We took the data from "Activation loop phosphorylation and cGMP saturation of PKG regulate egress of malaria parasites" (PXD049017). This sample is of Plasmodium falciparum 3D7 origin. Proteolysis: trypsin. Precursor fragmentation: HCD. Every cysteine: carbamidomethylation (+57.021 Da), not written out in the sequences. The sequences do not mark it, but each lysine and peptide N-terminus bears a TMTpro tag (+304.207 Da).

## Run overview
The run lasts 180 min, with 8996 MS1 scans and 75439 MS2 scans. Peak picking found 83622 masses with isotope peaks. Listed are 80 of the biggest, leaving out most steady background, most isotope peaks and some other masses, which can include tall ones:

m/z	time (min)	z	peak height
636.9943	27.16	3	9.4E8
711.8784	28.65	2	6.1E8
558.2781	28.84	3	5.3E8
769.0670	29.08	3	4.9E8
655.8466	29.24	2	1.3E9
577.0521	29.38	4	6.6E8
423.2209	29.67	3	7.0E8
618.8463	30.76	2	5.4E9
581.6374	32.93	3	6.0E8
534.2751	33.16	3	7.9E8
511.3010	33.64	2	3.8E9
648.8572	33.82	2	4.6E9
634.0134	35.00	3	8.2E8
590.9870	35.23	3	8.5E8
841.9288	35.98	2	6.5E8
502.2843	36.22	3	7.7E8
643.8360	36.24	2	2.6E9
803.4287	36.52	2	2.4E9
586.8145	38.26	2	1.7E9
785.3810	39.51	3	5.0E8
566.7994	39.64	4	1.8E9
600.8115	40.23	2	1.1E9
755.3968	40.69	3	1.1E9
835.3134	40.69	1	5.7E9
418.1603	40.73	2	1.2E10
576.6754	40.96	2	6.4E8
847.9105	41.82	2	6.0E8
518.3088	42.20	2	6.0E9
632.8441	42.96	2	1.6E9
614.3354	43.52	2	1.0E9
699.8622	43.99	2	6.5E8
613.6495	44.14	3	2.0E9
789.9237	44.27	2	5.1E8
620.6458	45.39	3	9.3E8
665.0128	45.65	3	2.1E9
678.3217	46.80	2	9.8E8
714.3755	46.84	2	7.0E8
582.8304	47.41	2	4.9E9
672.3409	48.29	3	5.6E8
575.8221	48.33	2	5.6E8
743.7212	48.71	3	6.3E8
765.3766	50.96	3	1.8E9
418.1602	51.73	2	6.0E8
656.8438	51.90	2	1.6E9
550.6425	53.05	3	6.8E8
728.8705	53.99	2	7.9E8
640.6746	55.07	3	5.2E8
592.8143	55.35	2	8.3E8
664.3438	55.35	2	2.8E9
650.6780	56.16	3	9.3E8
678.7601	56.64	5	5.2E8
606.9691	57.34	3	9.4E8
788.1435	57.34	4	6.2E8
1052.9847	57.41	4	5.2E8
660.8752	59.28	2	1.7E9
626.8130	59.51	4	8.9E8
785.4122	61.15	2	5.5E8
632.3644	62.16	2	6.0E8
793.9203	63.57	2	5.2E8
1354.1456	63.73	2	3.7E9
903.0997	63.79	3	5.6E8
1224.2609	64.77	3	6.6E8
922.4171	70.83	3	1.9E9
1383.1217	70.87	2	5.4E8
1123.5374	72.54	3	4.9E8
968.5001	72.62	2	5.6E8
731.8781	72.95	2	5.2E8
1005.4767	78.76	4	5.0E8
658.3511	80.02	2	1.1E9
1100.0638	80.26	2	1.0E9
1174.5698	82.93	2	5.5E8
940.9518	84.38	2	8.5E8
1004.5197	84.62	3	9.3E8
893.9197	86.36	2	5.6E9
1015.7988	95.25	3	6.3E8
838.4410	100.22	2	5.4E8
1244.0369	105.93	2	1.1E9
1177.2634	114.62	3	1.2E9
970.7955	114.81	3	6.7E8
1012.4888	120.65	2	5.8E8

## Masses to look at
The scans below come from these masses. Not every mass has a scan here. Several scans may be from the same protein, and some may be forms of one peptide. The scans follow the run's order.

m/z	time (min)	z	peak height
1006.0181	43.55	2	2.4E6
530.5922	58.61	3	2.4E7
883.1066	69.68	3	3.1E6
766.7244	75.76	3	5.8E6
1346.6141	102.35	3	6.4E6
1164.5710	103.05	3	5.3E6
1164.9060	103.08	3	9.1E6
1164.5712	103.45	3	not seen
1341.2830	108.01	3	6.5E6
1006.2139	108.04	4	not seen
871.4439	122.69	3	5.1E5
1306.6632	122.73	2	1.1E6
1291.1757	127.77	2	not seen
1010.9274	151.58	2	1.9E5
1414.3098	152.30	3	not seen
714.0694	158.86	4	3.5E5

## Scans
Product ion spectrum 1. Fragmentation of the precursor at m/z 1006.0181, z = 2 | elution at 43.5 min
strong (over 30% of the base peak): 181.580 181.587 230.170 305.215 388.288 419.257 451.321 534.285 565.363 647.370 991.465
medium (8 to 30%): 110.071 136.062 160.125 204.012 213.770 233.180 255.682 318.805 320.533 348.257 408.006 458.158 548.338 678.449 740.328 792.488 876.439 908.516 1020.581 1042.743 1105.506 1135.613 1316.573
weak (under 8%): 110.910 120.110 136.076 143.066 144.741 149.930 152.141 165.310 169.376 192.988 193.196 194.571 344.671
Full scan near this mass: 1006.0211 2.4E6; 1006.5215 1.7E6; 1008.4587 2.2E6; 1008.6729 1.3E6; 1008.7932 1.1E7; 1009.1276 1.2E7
Candidate sequences:
* NDINDDNNNLNK | 99%
Protein: Elongation factor Ts, mitochondrial (PF3D7_1442800, Q8IL43)
Interpreted peaks: 451.32 is y1; 565.36 is y2; 678.45 is y3; 792.49 is y4; 1020.58 is y6; 1135.61 is y7; 419.26 is b1; 534.29 is b2; 647.37 is b3; 876.44 is b5; 991.47 is b6; 1105.51 is b7; 548.34 is y2-17; 1316.57 is b9-17; 305.22 is tag ion

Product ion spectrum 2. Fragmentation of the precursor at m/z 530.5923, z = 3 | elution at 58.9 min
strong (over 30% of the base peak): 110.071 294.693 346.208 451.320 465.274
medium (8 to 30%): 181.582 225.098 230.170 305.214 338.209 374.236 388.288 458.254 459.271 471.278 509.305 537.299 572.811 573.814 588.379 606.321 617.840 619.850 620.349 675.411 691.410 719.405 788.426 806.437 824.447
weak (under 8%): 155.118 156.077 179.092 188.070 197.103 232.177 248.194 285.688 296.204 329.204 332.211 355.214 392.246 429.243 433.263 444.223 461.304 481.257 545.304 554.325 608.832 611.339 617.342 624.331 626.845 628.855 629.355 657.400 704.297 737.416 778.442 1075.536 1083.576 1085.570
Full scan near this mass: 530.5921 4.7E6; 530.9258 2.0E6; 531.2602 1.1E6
Candidate sequences:
* S(ph)YSLS(ph)HK | 40%
* SYS(ph)LS(ph)HK | 35%
* S(ph)YS(ph)LSHK | 15%
Protein: Uncharacterized protein (PF3D7_1308000, C0H5A5)
Interpreted peaks for the leading candidate: 451.32 is y1; 588.38 is y2; 294.69 is y2^2; 657.40 is y3-98; 329.20 is y3-98^2; 537.30 is b2-98; 624.33 is b3-98; 704.30 is b3-18; 737.42 is b4-98; 444.22 is a1; 110.07 is immonium H; 305.21 is tag ion

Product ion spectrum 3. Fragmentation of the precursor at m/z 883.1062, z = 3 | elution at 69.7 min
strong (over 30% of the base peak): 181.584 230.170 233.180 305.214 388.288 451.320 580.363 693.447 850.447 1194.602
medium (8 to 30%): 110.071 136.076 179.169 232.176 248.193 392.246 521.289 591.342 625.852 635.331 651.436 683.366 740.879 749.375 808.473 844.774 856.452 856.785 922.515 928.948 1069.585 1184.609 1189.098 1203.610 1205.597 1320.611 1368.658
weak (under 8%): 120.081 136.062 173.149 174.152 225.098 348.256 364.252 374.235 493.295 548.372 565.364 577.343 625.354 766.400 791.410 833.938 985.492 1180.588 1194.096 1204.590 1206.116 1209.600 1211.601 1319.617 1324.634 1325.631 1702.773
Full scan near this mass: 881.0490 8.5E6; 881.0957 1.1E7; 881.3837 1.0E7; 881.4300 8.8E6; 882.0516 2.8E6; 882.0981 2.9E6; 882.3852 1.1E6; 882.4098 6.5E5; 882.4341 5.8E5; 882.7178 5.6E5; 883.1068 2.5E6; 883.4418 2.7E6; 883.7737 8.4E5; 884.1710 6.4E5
Candidate sequences:
* SENNKS(ph)DDFNDIEK | 99%
Protein: Protein SDA1, putative (PF3D7_0716100, Q8IBT9)
Interpreted peaks: 451.32 is y1; 580.36 is y2; 693.45 is y3; 808.47 is y4; 922.52 is y5; 1069.59 is y6; 1184.61 is y7; 392.25 is b1; 521.29 is b2; 635.33 is b3; 749.38 is b4; 591.34 is b5^2; 1368.66 is y9-98; 625.85 is b6-98^2; 683.37 is b7-98^2; 740.88 is b8-98^2; 928.95 is b11-98^2; 985.49 is b12-98^2; 364.25 is a1; 493.30 is a2; 850.45 is prec-98^3; 120.08 is immonium F; 305.21 is tag ion

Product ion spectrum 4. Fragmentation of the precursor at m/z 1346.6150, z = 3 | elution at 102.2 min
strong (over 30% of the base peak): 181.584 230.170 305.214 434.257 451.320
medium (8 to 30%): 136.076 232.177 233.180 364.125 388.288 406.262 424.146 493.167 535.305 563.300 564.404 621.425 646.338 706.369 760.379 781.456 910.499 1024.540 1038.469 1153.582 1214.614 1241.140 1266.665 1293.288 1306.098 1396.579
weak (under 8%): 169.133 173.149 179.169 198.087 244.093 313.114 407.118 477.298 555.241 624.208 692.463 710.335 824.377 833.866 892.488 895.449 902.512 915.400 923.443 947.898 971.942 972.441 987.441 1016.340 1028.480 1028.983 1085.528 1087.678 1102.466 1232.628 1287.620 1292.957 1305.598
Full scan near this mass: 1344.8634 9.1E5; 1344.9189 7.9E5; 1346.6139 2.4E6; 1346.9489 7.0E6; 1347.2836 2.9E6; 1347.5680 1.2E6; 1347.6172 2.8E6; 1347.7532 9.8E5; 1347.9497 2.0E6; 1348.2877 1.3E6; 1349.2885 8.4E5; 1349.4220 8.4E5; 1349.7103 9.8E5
Candidate sequences:
* EEM(ox)NYDENDNRYILLES(ph)QDIENECGLK | 55%
* EEM(ox)NYDENDNRY(ph)ILLESQDIENECGLK | 40%
Protein: Uncharacterized protein (PF3D7_1308000, C0H5A5)
Interpreted peaks for the leading candidate: 451.32 is y1; 564.40 is y2; 621.43 is y3; 781.46 is y4; 910.50 is y5; 1024.54 is y6; 1153.58 is y7; 1266.67 is y8; 434.26 is b1; 563.30 is b2; 710.34 is b3; 824.38 is b4; 987.44 is b5; 1102.47 is b6; 892.49 is y5-18; 646.34 is b3-64; 760.38 is b4-64; 923.44 is b5-64; 1038.47 is b6-64; 1396.58 is b9-64; 406.26 is a1; 535.31 is a2; 244.09 is internal-EN; 136.08 is immonium Y; 305.21 is tag ion

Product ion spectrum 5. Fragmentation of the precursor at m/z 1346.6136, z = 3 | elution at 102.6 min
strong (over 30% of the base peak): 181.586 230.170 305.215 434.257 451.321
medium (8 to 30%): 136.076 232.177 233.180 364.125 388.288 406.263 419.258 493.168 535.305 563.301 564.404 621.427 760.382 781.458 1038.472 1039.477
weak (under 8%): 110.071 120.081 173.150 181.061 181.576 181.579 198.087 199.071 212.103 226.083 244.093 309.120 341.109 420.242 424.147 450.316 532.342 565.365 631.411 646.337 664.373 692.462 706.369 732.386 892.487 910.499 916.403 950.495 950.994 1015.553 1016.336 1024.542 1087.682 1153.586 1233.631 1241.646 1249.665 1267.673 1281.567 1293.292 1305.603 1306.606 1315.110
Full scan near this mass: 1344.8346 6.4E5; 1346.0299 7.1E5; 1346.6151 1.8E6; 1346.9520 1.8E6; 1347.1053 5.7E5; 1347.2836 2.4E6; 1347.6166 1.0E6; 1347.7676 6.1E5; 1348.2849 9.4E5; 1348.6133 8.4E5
Candidate sequences:
* EEM(ox)NY(ph)DENDNRYILLESQDIENECGLK | 70%
* EEM(ox)NYDENDNRY(ph)ILLESQDIENECGLK | 10%
* EEM(ox)NYDENDNRYILLES(ph)QDIENECGLK | 5%
Protein: Uncharacterized protein (PF3D7_1308000, C0H5A5)
Interpreted peaks for the leading candidate: 451.32 is y1; 564.40 is y2; 621.43 is y3; 781.46 is y4; 910.50 is y5; 1024.54 is y6; 1153.59 is y7; 434.26 is b1; 563.30 is b2; 892.49 is y5-18; 646.34 is b3-64; 760.38 is b4-64; 406.26 is a1; 535.31 is a2; 136.08 is immonium Y; 305.22 is tag ion

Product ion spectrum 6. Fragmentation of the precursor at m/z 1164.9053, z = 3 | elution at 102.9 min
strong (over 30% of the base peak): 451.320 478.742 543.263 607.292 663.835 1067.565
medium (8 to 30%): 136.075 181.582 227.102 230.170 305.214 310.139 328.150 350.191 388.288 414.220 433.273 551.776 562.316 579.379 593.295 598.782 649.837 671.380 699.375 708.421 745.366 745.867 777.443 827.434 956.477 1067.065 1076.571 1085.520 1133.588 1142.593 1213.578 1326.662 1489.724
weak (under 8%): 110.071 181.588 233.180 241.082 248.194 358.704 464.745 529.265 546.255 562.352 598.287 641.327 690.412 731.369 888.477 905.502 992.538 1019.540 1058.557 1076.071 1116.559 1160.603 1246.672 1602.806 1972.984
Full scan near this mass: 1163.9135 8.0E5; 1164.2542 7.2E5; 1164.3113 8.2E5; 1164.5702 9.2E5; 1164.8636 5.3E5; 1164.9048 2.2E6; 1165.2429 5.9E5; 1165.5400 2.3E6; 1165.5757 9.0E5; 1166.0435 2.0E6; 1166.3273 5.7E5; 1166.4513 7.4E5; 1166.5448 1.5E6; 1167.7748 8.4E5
Candidate sequences:
* QEHQEEQIYLPETFALNNQS(ph)EQK with an M+1 precursor | 99%
Protein: Ras-related protein RAB7 (PF3D7_0903200, C0H516)
Interpreted peaks: 451.32 is y1; 579.38 is y2; 708.42 is y3; 433.27 is b1; 562.32 is b2; 699.38 is b3; 350.19 is b3^2; 827.43 is b4; 414.22 is b4^2; 956.48 is b5; 478.74 is b5^2; 1085.52 is b6; 543.26 is b6^2; 1213.58 is b7; 607.29 is b7^2; 1326.66 is b8; 663.84 is b8^2; 1489.72 is b9; 745.37 is b9^2; 1602.81 is b10; 562.35 is y2-17; 690.41 is y3-18; 777.44 is y4-98; 905.50 is y5-98; 1019.54 is y6-98; 1133.59 is y7-98; 1246.67 is y8-98; 598.29 is b7-18^2; 598.78 is b7-17^2; 671.38 is a3; 227.10 is internal-PE; 310.14 is internal-PET-18; 328.15 is internal-PET; 546.26 is internal-PETFA; 110.07 is immonium H; 136.08 is immonium Y; 305.21 is tag ion; 745.87 is b9^2 13C

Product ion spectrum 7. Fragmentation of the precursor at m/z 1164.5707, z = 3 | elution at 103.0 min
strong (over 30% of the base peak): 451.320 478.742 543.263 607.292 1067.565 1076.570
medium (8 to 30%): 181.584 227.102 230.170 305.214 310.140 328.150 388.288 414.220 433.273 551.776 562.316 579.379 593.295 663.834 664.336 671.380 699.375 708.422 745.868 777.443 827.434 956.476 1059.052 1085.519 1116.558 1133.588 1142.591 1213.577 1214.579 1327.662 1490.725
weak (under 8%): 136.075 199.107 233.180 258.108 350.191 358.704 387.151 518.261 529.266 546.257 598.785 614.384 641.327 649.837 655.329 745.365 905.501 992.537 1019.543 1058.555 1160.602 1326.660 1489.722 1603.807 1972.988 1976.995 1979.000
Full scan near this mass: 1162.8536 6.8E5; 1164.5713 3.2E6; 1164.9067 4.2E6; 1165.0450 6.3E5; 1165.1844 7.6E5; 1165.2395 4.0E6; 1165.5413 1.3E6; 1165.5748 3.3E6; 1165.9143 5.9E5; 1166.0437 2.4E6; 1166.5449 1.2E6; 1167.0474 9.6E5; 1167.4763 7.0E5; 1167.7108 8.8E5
Candidate sequences:
* QEHQEEQIYLPETFALNNQS(ph)EQK | 99%
Protein: Ras-related protein RAB7 (PF3D7_0903200, C0H516)
Interpreted peaks: 451.32 is y1; 579.38 is y2; 708.42 is y3; 433.27 is b1; 562.32 is b2; 699.38 is b3; 350.19 is b3^2; 827.43 is b4; 414.22 is b4^2; 956.48 is b5; 478.74 is b5^2; 1085.52 is b6; 543.26 is b6^2; 1213.58 is b7; 607.29 is b7^2; 1326.66 is b8; 663.83 is b8^2; 1489.72 is b9; 745.37 is b9^2; 777.44 is y4-98; 905.50 is y5-98; 1019.54 is y6-98; 1133.59 is y7-98; 671.38 is a3; 199.11 is internal-PE-28; 227.10 is internal-PE; 258.11 is internal-QE; 310.14 is internal-PET-18; 328.15 is internal-PET; 387.15 is internal-QEE; 546.26 is internal-PETFA; 136.08 is immonium Y; 305.21 is tag ion; 664.34 is b8^2 13C; 745.87 is b9^2 13C; 1214.58 is b7 13C; 1327.66 is b8 13C; 1490.73 is b9 13C

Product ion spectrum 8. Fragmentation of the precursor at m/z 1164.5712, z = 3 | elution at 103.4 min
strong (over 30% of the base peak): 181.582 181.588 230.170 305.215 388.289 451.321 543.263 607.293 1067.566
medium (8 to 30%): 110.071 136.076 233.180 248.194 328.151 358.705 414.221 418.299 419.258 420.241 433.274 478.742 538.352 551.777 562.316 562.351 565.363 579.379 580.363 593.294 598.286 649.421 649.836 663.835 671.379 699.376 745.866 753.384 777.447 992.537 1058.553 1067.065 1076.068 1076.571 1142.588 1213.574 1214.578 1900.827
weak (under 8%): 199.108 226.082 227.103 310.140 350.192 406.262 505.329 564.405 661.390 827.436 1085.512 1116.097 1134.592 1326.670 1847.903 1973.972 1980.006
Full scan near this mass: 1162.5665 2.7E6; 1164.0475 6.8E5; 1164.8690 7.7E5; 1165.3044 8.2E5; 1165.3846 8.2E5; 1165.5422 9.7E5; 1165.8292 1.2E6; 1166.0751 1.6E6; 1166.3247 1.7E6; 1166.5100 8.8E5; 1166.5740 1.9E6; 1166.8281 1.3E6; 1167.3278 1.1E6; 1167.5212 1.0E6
Same precursor as scan 7 and at about the same time. The peaks in common include that scan's b6, b6^2, b7, b7^2, b8, b8^2, y1 and y2.
Candidate sequences:
* QEHQEEQIYLPETFALNNQS(ph)EQK | 60%
* QEHQEEQIY(ph)LPETFALNNQSEQK | 40%
Protein: Ras-related protein RAB7 (PF3D7_0903200, C0H516)
Interpreted peaks for the leading candidate: 451.32 is y1; 579.38 is y2; 433.27 is b1; 562.32 is b2; 699.38 is b3; 350.19 is b3^2; 827.44 is b4; 414.22 is b4^2; 478.74 is b5^2; 1085.51 is b6; 543.26 is b6^2; 1213.57 is b7; 607.29 is b7^2; 1326.67 is b8; 663.84 is b8^2; 562.35 is y2-17; 777.45 is y4-98; 598.29 is b7-18^2; 671.38 is a3; 310.14 is internal-PET-18; 328.15 is internal-PET; 110.07 is immonium H; 136.08 is immonium Y; 305.22 is tag ion

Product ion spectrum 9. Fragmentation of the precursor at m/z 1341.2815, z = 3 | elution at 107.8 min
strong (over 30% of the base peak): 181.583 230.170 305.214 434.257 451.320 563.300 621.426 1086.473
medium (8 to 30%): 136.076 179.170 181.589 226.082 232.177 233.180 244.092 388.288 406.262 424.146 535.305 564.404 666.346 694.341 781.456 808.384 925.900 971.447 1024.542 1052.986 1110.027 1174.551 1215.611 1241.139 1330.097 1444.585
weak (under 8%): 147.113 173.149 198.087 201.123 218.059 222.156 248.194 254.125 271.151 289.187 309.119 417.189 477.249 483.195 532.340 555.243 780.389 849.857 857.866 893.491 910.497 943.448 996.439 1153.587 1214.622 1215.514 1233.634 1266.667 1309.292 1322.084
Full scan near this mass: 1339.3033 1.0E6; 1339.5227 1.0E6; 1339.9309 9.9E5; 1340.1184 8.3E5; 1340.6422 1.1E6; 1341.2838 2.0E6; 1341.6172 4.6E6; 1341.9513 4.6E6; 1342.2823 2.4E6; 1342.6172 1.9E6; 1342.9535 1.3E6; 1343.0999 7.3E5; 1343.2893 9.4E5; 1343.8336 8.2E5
Candidate sequences:
* EEMNYDENDNRYILLES(ph)QDIENECGLK | 60%
* EEMNYDENDNRY(ph)ILLESQDIENECGLK | 35%
Protein: Uncharacterized protein (PF3D7_1308000, C0H5A5)
Interpreted peaks for the leading candidate: 451.32 is y1; 564.40 is y2; 621.43 is y3; 781.46 is y4; 910.50 is y5; 1024.54 is y6; 1153.59 is y7; 1266.67 is y8; 434.26 is b1; 563.30 is b2; 694.34 is b3; 808.38 is b4; 971.45 is b5; 1086.47 is b6; 1215.51 is b7; 1444.59 is b9; 857.87 is b11^2; 406.26 is a1; 535.31 is a2; 666.35 is a3; 780.39 is a4; 943.45 is a5; 218.06 is internal-CG; 226.08 is internal-EN-18; 244.09 is internal-EN; 271.15 is internal-NR; 136.08 is immonium Y; 305.21 is tag ion

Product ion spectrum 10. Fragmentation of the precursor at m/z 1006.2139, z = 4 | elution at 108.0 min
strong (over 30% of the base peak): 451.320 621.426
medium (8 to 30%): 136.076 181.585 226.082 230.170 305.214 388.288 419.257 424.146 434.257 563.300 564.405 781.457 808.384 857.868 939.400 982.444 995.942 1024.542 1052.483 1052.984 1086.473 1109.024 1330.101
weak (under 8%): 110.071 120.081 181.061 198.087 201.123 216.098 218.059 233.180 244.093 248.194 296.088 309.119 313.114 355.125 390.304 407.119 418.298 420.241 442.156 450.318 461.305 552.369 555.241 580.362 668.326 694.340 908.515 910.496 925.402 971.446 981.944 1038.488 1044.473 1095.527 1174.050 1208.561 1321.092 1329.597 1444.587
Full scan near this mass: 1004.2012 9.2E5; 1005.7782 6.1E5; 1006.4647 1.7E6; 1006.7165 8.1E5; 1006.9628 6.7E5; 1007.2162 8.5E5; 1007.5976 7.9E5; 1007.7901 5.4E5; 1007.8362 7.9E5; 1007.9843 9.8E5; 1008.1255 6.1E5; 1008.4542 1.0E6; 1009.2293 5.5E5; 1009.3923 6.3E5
Candidate sequences:
* EEMNYDENDNRYILLES(ph)QDIENECGLK | 99%
Protein: Uncharacterized protein (PF3D7_1308000, C0H5A5)
Interpreted peaks: 451.32 is y1; 564.41 is y2; 621.43 is y3; 781.46 is y4; 910.50 is y5; 1024.54 is y6; 434.26 is b1; 563.30 is b2; 694.34 is b3; 808.38 is b4; 971.45 is b5; 1086.47 is b6; 1444.59 is b9; 857.87 is b11^2; 939.40 is b12^2; 995.94 is b13^2; 1052.48 is b14^2; 1109.02 is b15^2; 1329.60 is b19-98^2; 216.10 is internal-EN-28; 218.06 is internal-CG; 226.08 is internal-EN-18; 244.09 is internal-EN; 136.08 is immonium Y; 305.21 is tag ion; 1052.98 is b14^2 13C; 1330.10 is b19-98^2 13C

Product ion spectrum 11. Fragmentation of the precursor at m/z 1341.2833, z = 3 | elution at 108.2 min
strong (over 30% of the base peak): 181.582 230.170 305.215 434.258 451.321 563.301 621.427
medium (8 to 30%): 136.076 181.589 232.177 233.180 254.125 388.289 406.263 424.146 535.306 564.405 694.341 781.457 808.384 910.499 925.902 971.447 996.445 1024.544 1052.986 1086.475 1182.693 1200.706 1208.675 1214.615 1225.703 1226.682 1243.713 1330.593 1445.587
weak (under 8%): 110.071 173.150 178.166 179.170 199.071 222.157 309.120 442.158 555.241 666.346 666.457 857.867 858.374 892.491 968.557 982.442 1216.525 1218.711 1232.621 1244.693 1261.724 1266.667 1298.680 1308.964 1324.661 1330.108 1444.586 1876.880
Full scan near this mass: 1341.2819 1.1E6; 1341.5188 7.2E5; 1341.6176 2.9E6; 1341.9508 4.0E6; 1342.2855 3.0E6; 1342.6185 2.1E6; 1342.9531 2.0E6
Same neutral mass as scan 10, in a different charge state and at about the same time. The peaks in common include that scan's b9, b11^2, y1, y2, y3, y4, y5 and y6.
Candidate sequences:
* EEMNYDENDNRYILLES(ph)QDIENECGLK | 55%
* EEMNYDENDNRY(ph)ILLESQDIENECGLK | 40%
Protein: Uncharacterized protein (PF3D7_1308000, C0H5A5)
Interpreted peaks for the leading candidate: 451.32 is y1; 564.41 is y2; 621.43 is y3; 781.46 is y4; 910.50 is y5; 1024.54 is y6; 1266.67 is y8; 1232.62 is y17^2; 434.26 is b1; 563.30 is b2; 694.34 is b3; 808.38 is b4; 971.45 is b5; 1086.48 is b6; 1444.59 is b9; 857.87 is b11^2; 892.49 is y5-18; 406.26 is a1; 535.31 is a2; 666.35 is a3; 136.08 is immonium Y; 305.22 is tag ion; 858.37 is b11^2 13C

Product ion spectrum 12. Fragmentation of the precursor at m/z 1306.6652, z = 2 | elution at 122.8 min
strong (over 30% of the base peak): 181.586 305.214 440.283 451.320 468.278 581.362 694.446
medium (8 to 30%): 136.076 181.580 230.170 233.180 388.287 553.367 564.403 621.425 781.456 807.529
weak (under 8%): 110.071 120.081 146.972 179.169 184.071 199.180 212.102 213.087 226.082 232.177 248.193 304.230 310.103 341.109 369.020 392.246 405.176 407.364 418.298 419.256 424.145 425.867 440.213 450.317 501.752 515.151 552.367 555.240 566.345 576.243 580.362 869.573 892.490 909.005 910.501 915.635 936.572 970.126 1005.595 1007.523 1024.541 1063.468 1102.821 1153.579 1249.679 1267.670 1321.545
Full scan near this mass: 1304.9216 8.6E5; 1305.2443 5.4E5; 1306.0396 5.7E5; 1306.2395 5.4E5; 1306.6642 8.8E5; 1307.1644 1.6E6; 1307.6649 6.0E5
Compared with scan 10, the neutral mass is about 1409.51 Da lighter. Shared peaks include scan 10's y1, y2, y3, y4, y5 and y6.
Candidate sequences:
* YILLES(ph)QDIENECGLK | 99%
Protein: Uncharacterized protein (PF3D7_1308000, C0H5A5)
Interpreted peaks: 451.32 is y1; 564.40 is y2; 621.43 is y3; 781.46 is y4; 910.50 is y5; 1024.54 is y6; 1153.58 is y7; 468.28 is b1; 581.36 is b2; 694.45 is b3; 807.53 is b4; 936.57 is b5; 892.49 is y5-18; 1007.52 is y6-17; 1005.60 is b6-98; 440.28 is a1; 553.37 is a2; 136.08 is immonium Y; 305.21 is tag ion

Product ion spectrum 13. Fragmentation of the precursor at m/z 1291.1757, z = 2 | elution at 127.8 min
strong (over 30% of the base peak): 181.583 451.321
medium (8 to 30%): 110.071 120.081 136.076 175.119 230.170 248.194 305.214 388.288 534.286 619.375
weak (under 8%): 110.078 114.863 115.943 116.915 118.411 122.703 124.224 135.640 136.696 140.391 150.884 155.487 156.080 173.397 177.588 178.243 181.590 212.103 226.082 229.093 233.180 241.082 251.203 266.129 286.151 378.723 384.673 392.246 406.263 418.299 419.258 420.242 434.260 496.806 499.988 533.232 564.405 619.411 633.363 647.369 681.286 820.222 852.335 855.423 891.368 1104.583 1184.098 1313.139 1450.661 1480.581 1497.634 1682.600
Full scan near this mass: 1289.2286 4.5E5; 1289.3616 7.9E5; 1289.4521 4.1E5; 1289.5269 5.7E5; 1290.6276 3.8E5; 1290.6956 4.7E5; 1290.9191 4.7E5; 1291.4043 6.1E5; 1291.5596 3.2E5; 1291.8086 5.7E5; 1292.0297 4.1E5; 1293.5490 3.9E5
Candidate sequences: unknown

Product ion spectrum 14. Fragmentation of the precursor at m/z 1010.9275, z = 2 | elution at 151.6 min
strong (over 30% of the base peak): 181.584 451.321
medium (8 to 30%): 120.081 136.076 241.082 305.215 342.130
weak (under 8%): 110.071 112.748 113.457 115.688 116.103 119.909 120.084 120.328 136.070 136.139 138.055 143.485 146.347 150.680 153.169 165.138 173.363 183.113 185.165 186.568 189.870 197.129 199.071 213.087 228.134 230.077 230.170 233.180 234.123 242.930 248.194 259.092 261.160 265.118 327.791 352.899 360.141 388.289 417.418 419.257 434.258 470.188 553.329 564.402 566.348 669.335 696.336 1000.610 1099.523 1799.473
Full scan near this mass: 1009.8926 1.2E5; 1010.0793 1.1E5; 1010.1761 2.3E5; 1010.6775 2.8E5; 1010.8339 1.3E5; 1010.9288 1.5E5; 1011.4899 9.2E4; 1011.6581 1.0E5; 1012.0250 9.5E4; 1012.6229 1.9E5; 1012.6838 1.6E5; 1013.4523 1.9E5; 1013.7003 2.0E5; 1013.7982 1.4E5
Candidate sequences: none found

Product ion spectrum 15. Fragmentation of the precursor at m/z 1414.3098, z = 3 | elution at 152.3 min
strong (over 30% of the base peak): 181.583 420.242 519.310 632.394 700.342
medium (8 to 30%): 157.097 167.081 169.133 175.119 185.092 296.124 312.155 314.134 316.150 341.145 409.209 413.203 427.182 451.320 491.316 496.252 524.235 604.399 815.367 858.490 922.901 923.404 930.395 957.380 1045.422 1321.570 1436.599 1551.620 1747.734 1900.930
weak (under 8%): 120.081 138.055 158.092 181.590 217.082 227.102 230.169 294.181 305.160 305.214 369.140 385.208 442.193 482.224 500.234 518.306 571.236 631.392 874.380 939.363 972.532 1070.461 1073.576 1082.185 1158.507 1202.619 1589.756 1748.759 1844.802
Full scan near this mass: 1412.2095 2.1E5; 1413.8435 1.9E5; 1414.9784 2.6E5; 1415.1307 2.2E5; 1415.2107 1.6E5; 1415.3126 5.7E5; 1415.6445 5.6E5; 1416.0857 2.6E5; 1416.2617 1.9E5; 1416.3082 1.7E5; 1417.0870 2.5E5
Candidate sequences: unassigned

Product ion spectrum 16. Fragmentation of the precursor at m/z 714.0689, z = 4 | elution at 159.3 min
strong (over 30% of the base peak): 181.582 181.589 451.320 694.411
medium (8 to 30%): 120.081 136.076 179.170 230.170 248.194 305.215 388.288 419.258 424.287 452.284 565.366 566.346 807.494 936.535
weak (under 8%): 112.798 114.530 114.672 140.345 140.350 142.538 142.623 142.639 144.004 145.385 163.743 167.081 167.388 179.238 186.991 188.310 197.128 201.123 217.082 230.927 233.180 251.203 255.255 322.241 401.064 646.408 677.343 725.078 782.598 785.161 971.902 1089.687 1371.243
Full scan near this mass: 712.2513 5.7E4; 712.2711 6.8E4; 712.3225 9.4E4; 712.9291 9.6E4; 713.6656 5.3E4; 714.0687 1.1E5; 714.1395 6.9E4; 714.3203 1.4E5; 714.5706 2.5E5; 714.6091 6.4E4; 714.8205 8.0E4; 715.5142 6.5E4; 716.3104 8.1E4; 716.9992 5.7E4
Candidate sequences: no confident match

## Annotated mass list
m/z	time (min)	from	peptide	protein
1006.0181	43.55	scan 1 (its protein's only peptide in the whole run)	NDINDDNNNLNK	Elongation factor Ts, mitochondrial (Q8IL43) (rests on one peptide)
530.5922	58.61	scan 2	S(ph)YSLS(ph)HK (site uncertain)	Uncharacterized protein (C0H5A5)
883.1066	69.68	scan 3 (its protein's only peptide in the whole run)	SENNKS(ph)DDFNDIEK	Protein SDA1, putative (Q8IBT9) (rests on one peptide)
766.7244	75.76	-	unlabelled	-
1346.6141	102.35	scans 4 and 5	EEM(ox)NY(ph)DENDNRYILLESQDIENECGLK (site uncertain)	Uncharacterized protein (C0H5A5)
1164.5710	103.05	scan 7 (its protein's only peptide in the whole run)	QEHQEEQIYLPETFALNNQS(ph)EQK	Ras-related protein RAB7 (C0H516) (rests on one peptide)
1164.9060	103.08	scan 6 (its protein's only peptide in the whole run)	QEHQEEQIYLPETFALNNQS(ph)EQK with an M+1 precursor	Ras-related protein RAB7 (C0H516) (rests on one peptide)
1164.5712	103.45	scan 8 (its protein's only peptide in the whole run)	QEHQEEQIYLPETFALNNQS(ph)EQK (site uncertain)	Ras-related protein RAB7 (C0H516) (rests on one peptide)
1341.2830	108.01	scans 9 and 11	EEMNYDENDNRYILLES(ph)QDIENECGLK (site uncertain)	Uncharacterized protein (C0H5A5)
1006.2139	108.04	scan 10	EEMNYDENDNRYILLES(ph)QDIENECGLK	Uncharacterized protein (C0H5A5)
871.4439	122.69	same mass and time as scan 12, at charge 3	YILLES(ph)QDIENECGLK	Uncharacterized protein (C0H5A5)
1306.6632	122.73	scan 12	YILLES(ph)QDIENECGLK	Uncharacterized protein (C0H5A5)
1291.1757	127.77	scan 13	unlabelled	-
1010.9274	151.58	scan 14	unlabelled	-
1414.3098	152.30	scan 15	unlabelled	-
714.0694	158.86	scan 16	unlabelled	-

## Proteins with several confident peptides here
- Scans 2, 4, 5, 9, 10, 11 and 12: 3 peptides of Uncharacterized protein (PF3D7_1308000, C0H5A5). These scans cover residues 47-73 and 84-90 of its 830 residues.